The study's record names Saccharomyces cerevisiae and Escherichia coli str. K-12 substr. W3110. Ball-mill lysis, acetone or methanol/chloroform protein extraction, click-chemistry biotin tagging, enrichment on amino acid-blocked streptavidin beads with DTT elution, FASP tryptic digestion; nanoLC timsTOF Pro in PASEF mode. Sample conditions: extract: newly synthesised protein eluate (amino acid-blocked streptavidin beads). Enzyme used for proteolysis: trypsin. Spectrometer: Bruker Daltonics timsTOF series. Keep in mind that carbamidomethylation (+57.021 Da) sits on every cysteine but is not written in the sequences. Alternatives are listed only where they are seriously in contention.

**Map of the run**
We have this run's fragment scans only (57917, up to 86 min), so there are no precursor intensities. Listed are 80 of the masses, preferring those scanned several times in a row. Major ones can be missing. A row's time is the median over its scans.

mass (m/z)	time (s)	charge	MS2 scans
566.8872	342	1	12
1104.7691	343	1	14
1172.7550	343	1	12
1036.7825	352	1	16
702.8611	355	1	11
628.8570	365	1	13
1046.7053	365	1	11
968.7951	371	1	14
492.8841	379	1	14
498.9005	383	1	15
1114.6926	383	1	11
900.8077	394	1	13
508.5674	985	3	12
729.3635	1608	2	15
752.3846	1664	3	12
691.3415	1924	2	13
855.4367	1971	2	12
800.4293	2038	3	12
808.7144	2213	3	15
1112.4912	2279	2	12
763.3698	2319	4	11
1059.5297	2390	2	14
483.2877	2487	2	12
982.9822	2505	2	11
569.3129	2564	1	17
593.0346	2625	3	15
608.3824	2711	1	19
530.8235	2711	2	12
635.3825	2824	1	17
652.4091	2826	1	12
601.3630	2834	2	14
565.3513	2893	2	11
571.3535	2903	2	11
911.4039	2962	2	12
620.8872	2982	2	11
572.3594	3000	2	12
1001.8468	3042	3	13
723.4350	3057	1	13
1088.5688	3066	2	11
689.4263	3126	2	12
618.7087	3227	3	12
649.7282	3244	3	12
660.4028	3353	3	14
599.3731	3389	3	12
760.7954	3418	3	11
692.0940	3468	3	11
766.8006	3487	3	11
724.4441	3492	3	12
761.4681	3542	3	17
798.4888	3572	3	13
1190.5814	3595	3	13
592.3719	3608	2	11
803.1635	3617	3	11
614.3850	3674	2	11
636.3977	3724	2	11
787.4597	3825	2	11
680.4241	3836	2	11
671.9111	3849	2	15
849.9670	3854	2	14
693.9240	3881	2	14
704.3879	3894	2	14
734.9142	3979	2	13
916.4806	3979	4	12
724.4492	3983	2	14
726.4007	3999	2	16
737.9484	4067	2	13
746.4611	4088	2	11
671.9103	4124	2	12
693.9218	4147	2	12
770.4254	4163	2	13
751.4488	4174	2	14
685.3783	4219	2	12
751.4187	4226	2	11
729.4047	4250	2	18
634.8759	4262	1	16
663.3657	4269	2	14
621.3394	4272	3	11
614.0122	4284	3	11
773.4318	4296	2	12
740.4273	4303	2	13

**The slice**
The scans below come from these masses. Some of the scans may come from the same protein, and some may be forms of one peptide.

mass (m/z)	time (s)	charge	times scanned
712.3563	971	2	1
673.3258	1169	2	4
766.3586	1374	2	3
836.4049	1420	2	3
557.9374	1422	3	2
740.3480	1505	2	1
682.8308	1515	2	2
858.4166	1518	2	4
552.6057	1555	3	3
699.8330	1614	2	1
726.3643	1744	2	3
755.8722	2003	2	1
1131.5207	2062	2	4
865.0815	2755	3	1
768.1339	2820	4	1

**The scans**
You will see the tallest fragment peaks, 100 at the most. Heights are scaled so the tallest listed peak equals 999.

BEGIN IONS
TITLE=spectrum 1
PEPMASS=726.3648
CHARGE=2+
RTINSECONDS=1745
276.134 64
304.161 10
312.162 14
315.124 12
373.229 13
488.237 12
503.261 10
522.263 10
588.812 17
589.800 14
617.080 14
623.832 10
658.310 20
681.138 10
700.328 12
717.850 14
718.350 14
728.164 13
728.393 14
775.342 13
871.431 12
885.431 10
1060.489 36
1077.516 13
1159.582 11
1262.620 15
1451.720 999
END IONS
Annotated peaks:
1077.516  y10
588.812  y11 2+ +V
276.134  b2 +FQ
522.263  b4 +VF
312.162  y3-NH3
1060.489  y10-NH3
1159.582  y11-NH3
717.850  p-NH3 2+
1451.720  p
718.350  p-NH3 2+ 13C
Proposed sequence: FQVFGADAMRGPR (good)

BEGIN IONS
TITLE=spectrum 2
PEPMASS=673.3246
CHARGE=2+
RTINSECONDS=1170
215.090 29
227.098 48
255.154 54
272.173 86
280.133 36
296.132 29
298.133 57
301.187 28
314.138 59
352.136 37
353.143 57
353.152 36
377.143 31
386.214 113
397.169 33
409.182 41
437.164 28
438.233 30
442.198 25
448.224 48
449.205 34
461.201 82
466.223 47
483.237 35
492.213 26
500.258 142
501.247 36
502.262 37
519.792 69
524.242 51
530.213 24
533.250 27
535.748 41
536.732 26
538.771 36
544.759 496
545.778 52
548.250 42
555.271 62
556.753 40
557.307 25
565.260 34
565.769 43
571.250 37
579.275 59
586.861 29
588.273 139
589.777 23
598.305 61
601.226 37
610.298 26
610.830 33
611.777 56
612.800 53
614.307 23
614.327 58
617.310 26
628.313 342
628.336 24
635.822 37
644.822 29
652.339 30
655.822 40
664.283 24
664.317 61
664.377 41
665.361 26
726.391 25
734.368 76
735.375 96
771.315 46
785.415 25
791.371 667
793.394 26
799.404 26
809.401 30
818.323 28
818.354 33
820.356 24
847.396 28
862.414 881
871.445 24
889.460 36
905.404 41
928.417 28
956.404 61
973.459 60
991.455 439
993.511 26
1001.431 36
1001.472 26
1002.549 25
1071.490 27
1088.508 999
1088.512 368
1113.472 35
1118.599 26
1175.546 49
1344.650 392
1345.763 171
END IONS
Annotated peaks:
272.173  y2 +PR
386.214  y3 +N
500.258  y4 +N
628.313  y5 +Q
791.371  y6 +Y
862.414  y7 +A
991.455  y8 +E
1088.512  y9 +P
544.759  y9 2+
1175.546  y10 +S
588.273  y10 2+
644.822  y11 2+ +L
555.271  b6
483.237  y4-NH3
973.459  y8-H2O
1071.490  y9-NH3
535.748  y9-H2O 2+
579.275  y10-H2O 2+
635.822  y11-H2O 2+
466.223  b5-H2O
664.317  p-H2O 2+
461.201  int(PEAY)
Proposed sequence: GLSPEAYQNNPR (firm)

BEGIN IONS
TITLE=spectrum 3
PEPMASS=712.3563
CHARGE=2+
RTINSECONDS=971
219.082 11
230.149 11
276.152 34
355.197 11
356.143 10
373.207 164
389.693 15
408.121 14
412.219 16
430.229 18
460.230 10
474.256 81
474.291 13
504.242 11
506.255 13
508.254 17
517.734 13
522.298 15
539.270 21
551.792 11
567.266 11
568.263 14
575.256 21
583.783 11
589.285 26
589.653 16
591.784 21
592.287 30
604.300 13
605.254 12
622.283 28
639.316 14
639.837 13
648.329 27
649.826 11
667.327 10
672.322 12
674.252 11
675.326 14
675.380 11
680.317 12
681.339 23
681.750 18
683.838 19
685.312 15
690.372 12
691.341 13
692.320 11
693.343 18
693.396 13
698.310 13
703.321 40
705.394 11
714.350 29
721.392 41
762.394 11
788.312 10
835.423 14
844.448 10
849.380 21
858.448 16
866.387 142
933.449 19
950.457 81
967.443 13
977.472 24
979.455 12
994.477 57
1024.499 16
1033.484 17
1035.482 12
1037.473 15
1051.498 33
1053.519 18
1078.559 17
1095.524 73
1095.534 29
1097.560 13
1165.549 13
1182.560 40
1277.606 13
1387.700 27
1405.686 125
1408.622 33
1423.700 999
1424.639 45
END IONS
Annotated peaks:
276.152  y2 +EK
373.207  y3 +P
474.256  y4 +T
589.285  y5 +D
703.321  y6 +N
866.387  y7 +Y
994.477  y8 +K
1095.534  y9 +T
1182.560  y10 +S
591.784  y10 2+
648.329  y11 2+ +L
683.838  y12 2+ +A
430.229  b5
721.392  b7 +KY
835.423  b8 +N
950.457  b9 +D
1051.498  b10 +T
1277.606  b12 +PE
639.316  b12 2+
355.197  y3-H2O
685.312  y6-H2O
977.472  y8-NH3
539.270  y9-H2O 2+
1165.549  y10-NH3
675.326  y12-NH3 2+
412.219  b5-H2O
933.449  b9-NH3
1033.484  b10-H2O
517.734  b10-NH3 2+
693.396  a7
1423.700  p
592.287  y10 2+ 13C
Proposed sequence: GALSTKYNDTPEK (firm)

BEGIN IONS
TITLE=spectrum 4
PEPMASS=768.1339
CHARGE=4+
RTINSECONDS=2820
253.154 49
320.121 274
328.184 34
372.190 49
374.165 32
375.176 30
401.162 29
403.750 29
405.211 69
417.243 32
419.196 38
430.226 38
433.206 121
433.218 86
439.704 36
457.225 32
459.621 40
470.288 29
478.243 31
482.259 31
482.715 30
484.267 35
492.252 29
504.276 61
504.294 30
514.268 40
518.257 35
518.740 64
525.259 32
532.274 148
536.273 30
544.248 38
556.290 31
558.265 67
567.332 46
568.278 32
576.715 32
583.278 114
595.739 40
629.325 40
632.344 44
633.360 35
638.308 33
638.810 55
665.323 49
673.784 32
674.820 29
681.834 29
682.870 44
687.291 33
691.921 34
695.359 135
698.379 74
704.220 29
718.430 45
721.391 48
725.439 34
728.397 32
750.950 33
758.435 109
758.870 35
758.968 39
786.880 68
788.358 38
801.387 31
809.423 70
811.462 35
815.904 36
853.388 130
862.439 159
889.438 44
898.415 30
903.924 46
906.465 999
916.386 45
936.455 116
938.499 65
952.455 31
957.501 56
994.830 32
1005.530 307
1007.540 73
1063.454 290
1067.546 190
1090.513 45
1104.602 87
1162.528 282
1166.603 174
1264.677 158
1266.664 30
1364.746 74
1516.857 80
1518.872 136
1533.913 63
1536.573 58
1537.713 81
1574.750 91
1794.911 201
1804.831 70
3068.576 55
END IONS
Annotated peaks:
567.332  y5
938.499  y8 +ELE
1067.546  y9 +E
1166.603  y10 +V
1364.746  y12 +VV
682.870  y12 2+
556.290  y16 3+
862.439  y17 2+ +G
1794.911  y18 +A
916.386  b8
1063.454  b9 +F
1162.528  b10 +V
638.308  b11 2+ +I
1574.750  b16
853.388  b17 2+ +M
1804.831  b18 +V
952.455  b19 2+ +V
889.438  y18-NH3 2+
320.121  int(DGF)
328.184  int(VVE)
457.225  int(VVEE)
Proposed sequence: TYDAHRDGFVIAGGGGMVVVEELEHALAR (good)

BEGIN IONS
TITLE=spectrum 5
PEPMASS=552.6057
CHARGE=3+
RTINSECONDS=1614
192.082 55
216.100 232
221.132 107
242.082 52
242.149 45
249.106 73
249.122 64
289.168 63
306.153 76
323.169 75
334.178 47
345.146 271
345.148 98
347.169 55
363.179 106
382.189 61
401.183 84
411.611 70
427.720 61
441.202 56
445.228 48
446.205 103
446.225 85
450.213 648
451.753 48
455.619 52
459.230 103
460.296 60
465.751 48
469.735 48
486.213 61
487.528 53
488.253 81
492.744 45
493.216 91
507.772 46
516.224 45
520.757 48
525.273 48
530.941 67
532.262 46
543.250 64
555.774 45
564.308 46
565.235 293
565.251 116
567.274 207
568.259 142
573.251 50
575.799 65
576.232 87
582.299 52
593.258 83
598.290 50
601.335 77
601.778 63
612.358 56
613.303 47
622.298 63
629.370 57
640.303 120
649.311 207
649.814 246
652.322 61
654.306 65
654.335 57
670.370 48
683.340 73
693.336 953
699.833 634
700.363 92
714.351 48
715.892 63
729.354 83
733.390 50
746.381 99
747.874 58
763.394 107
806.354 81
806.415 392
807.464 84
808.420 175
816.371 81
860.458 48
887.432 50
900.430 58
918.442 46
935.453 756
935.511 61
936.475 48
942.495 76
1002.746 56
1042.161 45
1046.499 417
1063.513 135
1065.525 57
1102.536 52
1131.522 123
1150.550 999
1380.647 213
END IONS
Annotated peaks:
363.179  y3 +GMR
450.213  y4 +S
565.235  y5 +D
693.336  y6 +K
347.169  y6 2+
806.415  y7 +L
935.453  y8 +E
1063.513  y9 +Q
532.262  y9 2+
1150.550  y10 +S
649.311  y11 2+ +F
699.833  y12 2+ +T
918.442  y8-NH3
459.230  y8-H2O 2+
1046.499  y9-NH3
640.303  y11-H2O 2+
1380.647  y12-H2O
747.874  y13-NH3 2+
488.253  b5-H2O
249.122  int(TF)
649.814  y11 2+ 13C
Proposed sequence: SGITFSQELKDSGMR (firm)

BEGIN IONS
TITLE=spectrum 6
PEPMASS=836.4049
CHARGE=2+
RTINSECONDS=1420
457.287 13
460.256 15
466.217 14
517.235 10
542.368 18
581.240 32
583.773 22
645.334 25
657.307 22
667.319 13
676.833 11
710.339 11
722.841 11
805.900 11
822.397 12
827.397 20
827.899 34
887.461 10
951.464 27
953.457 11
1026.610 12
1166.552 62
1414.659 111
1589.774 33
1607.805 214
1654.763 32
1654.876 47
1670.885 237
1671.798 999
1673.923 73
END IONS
Relative to scan 5, the neutral mass is about 16.00 Da heavier. Moved by the same mass, divided by the ion's charge: scan 5's y5 to 581.240, y8 to 951.464, y10 to 1166.552, y11 2+ to 657.307.
Annotated peaks:
581.240  y5
951.464  y8 +ELK
1166.552  y10 +SQ
583.773  y10 2+
657.307  y11 2+ +F
1414.659  y12 +T
517.235  y5-CH4SO
645.334  y6-CH4SO
887.461  y8-CH4SO
667.319  b13-NH3 2+
827.397  p-H2O 2+
827.899  p-NH3 2+
1671.798  p
Proposed sequence: SGITFSQELKDSGM[+15.9949]R (good)

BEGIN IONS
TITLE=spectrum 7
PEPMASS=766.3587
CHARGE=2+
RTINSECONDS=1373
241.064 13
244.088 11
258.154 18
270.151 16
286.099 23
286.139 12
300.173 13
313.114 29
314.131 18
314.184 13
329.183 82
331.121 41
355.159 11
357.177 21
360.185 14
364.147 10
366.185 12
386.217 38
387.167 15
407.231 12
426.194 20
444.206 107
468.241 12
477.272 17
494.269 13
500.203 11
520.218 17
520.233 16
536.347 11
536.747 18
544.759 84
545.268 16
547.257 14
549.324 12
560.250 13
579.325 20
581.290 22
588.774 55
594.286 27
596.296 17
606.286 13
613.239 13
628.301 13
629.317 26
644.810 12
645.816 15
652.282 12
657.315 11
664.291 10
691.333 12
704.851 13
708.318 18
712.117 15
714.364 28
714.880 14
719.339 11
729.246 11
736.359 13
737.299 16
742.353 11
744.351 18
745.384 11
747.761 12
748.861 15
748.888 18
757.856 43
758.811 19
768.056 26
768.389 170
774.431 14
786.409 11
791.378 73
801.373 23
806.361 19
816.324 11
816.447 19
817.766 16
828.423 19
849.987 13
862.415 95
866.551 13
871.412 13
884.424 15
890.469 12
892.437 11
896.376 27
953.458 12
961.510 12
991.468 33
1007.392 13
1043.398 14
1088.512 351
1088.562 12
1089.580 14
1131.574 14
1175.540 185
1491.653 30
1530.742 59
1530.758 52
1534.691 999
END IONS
Relative to scan 2, this peptide measures about 186.07 Da heavier. Recurring here: that scan's y3, y6, y7, y8, y9, y9 2+, y10 and y11 2+.
Annotated peaks:
386.217  y3 +NPR
791.378  y6 +YQN
862.415  y7 +A
991.468  y8 +E
1088.512  y9 +P
544.759  y9 2+
1175.540  y10 +S
644.810  y11 2+ +L
357.177  b4
444.206  b5 +S
426.194  b5-H2O
329.183  a4
757.856  p-NH3 2+
364.147  int(EAY)
520.218  int(YQNN)
Proposed sequence: DAGLSPEAYQNNPR (firm)

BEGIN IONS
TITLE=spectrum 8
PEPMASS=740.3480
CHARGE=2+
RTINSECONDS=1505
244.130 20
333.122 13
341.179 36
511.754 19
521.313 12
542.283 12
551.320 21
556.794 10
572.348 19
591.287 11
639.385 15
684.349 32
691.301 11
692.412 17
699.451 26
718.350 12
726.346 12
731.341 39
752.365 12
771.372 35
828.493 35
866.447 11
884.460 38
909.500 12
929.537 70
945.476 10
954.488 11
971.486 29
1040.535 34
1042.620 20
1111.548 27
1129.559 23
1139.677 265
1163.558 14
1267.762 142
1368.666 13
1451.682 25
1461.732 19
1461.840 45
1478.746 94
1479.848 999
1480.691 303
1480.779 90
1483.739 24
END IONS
Annotated peaks:
684.349  b6
771.372  b7 +S
884.460  b8 +I
971.486  b9 +S
1129.559  b11 +SA
333.122  y3-H2O
691.301  y7-H2O
866.447  b8-H2O
1040.535  b10-H2O
1111.548  b11-H2O
731.341  p-H2O 2+
Proposed sequence: IHGVNYSISSACAT (good)

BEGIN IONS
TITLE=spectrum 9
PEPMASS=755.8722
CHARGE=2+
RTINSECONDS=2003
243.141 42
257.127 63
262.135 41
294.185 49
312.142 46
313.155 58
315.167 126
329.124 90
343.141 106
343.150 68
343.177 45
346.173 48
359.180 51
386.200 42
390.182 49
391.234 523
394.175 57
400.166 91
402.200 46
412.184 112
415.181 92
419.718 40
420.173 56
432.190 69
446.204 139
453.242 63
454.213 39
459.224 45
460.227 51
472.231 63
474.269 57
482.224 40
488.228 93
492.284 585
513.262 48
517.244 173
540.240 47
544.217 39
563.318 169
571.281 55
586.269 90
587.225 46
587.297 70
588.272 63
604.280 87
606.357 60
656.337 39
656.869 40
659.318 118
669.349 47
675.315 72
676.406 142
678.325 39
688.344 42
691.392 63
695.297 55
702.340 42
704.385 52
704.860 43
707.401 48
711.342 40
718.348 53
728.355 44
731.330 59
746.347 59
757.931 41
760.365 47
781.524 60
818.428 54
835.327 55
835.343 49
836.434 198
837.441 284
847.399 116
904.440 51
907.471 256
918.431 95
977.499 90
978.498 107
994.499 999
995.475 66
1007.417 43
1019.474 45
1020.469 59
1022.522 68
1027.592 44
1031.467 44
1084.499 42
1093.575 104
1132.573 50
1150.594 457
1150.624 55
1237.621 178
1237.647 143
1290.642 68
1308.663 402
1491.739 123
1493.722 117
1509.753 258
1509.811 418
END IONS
Annotated peaks:
294.185  y2 +FK
391.234  y3 +P
492.284  y4 +T
563.318  y5 +A
676.406  y6 +L
836.434  y7 +C
907.471  y8 +A
994.499  y9 +S
1093.575  y10 +V
1150.594  y11 +G
1237.621  y12 +S
1308.663  y13 +A
517.244  b6
604.280  b7 +S
675.315  b8 +A
835.343  b9 +C
1019.474  b11 +LA
474.269  y4-H2O
818.428  y7-H2O
1132.573  y11-H2O
1290.642  y13-H2O
711.342  y14-H2O 2+
343.141  b4-H2O
400.166  b5-H2O
586.269  b7-H2O
315.167  int(ASGV)
432.190  int(SACL)
446.204  int(CLAT)
Proposed sequence: AMASGVSACLATPFK (firm)

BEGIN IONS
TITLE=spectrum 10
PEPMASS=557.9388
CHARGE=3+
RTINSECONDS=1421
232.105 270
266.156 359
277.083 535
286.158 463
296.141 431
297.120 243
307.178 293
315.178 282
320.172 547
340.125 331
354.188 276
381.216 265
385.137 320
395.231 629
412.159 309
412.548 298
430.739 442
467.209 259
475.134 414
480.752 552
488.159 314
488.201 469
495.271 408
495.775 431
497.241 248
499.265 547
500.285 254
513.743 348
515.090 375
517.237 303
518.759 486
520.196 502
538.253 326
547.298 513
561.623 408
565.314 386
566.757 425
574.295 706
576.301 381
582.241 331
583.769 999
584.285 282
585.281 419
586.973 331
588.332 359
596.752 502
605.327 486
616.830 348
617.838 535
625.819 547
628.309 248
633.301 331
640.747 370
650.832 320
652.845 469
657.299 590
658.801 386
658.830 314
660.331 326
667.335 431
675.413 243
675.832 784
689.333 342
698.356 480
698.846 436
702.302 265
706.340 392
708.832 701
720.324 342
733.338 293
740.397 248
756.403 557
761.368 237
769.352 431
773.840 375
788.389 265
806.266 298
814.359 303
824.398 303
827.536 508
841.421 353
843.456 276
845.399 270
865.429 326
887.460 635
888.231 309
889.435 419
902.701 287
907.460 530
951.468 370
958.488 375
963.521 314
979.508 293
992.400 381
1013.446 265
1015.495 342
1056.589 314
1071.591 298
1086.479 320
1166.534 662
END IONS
The same neutral mass as scan 6, in a different charge state and at about the same time. Shared peaks include that scan's y8, y10, y10 2+ and y11 2+.
Annotated peaks:
951.468  y8
1166.534  y10 +SQ
583.769  y10 2+
657.299  y11 2+ +F
675.832  b13 2+
Proposed sequence: SGITFSQELKDSGM[+15.9949]R (good)

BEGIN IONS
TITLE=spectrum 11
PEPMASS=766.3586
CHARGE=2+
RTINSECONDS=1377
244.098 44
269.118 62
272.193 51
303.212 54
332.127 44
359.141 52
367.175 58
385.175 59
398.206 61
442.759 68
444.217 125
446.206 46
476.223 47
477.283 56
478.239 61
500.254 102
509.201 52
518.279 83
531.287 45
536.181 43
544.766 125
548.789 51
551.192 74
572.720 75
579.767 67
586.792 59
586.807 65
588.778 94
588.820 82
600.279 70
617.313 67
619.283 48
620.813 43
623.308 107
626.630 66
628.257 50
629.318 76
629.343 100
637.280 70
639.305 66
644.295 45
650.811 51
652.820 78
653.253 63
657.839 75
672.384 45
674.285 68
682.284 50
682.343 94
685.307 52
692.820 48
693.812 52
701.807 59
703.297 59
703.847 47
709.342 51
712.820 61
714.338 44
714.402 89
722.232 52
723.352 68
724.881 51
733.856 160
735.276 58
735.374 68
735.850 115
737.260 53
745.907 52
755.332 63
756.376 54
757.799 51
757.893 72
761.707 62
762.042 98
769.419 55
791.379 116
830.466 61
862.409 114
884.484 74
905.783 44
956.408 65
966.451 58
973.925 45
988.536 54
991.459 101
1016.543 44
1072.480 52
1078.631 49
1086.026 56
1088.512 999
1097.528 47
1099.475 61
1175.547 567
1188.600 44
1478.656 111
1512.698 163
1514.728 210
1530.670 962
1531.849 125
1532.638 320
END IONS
The same precursor as scan 7 and at about the same time. Shared peaks include scan 7's b5, y6, y7, y8, y9, y9 2+ and y10.
Annotated peaks:
500.254  y4
791.379  y6 +YQ
862.409  y7 +A
991.459  y8 +E
1088.512  y9 +P
544.766  y9 2+
1175.547  y10 +S
244.098  b3 +DAG
444.217  b5 +LS
579.767  y10-NH3 2+
385.175  int(SPEA)
Proposed sequence: DAGLSPEAYQNNPR (firm)

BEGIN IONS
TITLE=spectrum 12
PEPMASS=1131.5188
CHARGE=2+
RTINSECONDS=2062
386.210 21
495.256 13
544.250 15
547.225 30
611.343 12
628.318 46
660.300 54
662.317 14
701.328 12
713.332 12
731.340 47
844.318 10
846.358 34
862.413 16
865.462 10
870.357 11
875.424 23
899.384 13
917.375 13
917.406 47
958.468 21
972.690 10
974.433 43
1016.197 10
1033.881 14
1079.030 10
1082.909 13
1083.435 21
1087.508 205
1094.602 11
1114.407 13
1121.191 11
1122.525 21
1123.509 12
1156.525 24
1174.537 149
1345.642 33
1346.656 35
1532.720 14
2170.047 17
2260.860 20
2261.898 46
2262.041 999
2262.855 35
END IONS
Relative to scan 7, the neutral mass is about 730.32 Da heavier. The peaks in common include that scan's y3 and y7. Moved by the same mass: scan 7's b4 to 1087.508 (b11 here), b5 to 1174.537 (b12 here).
Annotated peaks:
386.210  y3 +NPR
628.318  y5 +QN
862.413  y7 +AY
1345.642  y12
547.225  b5
660.300  b6 +I
731.340  b7 +A
846.358  b8 +D
917.406  b9 +A
974.433  b10 +G
1087.508  b11 +L
1174.537  b12 +S
713.332  b7-H2O
899.384  b9-H2O
1156.525  b12-H2O
1122.525  p-H2O 2+
2262.041  p
1346.656  y12 13C
Proposed sequence: SMEQAIADAGLSPEAYQNNPR (firm)

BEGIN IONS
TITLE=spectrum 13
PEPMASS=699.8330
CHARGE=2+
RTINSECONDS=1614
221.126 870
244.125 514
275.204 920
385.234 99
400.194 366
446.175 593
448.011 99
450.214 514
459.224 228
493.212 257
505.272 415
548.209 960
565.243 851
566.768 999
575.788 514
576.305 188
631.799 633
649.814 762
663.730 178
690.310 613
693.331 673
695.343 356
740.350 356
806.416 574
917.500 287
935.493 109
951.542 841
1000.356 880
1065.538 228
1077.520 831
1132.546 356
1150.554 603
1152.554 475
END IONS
Relative to scan 5, the neutral mass is about 257.14 Da lighter. The peaks in common include scan 5's y4, y5, y6, y7 and y10.
Annotated peaks:
450.214  y4
565.243  y5 +D
693.331  y6 +K
806.416  y7 +L
1150.554  y10 +SQE
575.788  y10 2+
548.209  y5-NH3
459.224  y8-H2O 2+
1132.546  y10-H2O
566.768  y10-H2O 2+
221.126  a2
Proposed sequence: TFSQELKDSGMR (good)

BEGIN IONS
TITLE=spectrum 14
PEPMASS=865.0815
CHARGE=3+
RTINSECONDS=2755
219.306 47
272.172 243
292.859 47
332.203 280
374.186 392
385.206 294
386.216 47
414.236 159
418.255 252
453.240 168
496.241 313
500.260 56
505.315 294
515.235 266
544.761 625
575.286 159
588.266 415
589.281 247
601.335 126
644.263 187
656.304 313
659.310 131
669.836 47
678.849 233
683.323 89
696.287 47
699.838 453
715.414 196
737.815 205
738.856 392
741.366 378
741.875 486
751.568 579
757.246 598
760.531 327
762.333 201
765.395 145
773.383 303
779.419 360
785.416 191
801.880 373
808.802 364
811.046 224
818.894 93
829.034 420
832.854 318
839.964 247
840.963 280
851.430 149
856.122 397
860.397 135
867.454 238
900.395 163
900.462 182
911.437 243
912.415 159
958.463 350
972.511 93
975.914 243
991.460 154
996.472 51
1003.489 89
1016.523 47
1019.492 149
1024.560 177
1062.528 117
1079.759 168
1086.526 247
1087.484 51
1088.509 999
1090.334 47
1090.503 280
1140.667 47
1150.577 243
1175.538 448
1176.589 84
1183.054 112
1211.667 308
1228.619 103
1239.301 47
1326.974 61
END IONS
Relative to scan 7, the neutral mass is about 1061.52 Da heavier. Shared peaks include that scan's y3, y8, y9, y9 2+ and y10.
Annotated peaks:
272.172  y2 +PR
386.216  y3 +N
500.260  y4 +N
991.460  y8
496.241  y8 2+
1088.509  y9 +P
544.761  y9 2+
1175.538  y10 +S
588.266  y10 2+
801.880  y15 2+
332.203  b3 +AFL
1062.528  b10
699.838  y13-H2O 2+
860.397  b8-H2O
Proposed sequence: AFLSMEQAIADAGLSPEAYQNNPR (good)

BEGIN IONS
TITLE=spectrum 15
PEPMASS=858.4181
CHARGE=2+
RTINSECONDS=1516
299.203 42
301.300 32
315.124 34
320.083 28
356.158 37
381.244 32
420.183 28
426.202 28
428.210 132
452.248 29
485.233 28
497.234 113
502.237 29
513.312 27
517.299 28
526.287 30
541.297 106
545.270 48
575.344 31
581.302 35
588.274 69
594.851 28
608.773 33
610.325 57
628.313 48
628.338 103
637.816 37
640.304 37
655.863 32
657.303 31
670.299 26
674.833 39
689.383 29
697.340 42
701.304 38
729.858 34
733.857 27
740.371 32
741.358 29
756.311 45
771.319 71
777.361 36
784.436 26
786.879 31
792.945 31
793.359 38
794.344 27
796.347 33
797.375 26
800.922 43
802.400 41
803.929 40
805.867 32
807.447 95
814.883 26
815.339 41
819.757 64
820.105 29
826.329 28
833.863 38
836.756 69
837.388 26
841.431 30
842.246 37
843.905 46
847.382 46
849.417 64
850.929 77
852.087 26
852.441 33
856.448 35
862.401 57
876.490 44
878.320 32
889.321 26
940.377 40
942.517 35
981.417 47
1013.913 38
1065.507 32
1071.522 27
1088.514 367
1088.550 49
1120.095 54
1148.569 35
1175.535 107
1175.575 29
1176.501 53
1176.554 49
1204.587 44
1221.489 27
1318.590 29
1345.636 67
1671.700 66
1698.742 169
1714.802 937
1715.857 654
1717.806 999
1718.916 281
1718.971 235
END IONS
Annotated peaks:
628.313  y5
862.401  y7 +AY
1175.535  y10 +SPE
588.274  y10 2+
1345.636  y12 +GL
428.210  b5
541.297  b6 +L
628.338  b7 +S
1088.514  b11
793.359  y15-NH3 2+
610.325  b7-H2O
849.417  p-H2O 2+
Proposed sequence: IADAGLSPEAYQNNPR (tentative)

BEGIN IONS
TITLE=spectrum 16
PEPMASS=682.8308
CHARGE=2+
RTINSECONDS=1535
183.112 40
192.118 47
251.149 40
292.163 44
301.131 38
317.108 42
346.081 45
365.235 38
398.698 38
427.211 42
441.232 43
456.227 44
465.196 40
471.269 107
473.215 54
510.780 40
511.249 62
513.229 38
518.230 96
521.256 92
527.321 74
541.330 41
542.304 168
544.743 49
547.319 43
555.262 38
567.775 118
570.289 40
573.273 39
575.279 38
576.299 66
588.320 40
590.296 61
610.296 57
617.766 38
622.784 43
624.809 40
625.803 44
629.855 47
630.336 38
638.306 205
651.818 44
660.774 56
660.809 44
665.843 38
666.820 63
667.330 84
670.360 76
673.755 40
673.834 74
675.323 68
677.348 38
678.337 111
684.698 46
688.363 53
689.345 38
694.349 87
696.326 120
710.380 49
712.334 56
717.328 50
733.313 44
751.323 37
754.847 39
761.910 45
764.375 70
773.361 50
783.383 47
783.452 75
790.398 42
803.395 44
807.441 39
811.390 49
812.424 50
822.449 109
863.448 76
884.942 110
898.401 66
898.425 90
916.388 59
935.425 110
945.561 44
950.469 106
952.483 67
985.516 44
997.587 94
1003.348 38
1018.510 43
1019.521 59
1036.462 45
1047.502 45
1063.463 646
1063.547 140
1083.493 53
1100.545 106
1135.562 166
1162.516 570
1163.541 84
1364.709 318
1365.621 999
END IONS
Against scan 4, this peptide measures about 1704.86 Da lighter. The peaks in common include scan 4's b8, b9, b10 and b11 2+.
Annotated peaks:
985.516  y9
1100.545  y10 +D
916.388  b8
1063.463  b9 +F
1162.516  b10 +V
638.306  b11 2+ +I
Proposed sequence: TYDAHRDGFVIA (firm)

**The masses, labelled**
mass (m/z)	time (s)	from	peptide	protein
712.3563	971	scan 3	GALSTKYNDTPEK	fabB
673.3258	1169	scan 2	GLSPEAYQNNPR	fabB
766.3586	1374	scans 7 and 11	DAGLSPEAYQNNPR	fabB
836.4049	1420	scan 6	SGITFSQELKDSGM[+15.9949]R	fabB
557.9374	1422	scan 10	SGITFSQELKDSGM[+15.9949]R	fabB
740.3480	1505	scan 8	IHGVNYSISSACAT	fabB
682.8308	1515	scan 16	TYDAHRDGFVIA	fabB
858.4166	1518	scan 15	IADAGLSPEAYQNNPR (only a guess)	fabB, if the peptide is right
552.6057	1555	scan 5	SGITFSQELKDSGMR	fabB
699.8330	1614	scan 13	TFSQELKDSGMR	fabB
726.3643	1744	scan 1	FQVFGADAMRGPR	fabB
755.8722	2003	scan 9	AMASGVSACLATPFK	fabB
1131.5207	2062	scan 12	SMEQAIADAGLSPEAYQNNPR	fabB
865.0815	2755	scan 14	AFLSMEQAIADAGLSPEAYQNNPR	fabB
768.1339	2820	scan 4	TYDAHRDGFVIAGGGGMVVVEELEHALAR	fabB

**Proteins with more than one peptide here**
- Scans 1, 2, 3, 4, 5, 6, 7, 8, 9, 10, 11, 12, 13, 14 and 16: 12 peptides of 3-oxoacyl-[acyl-carrier-protein] synthase 1 (fabB, P0A953). These scans cover residues 31-45, 75-98, 112-124, 137-165, 205-217 and 221-249 of its 406 residues. Scan 15 may belong here too.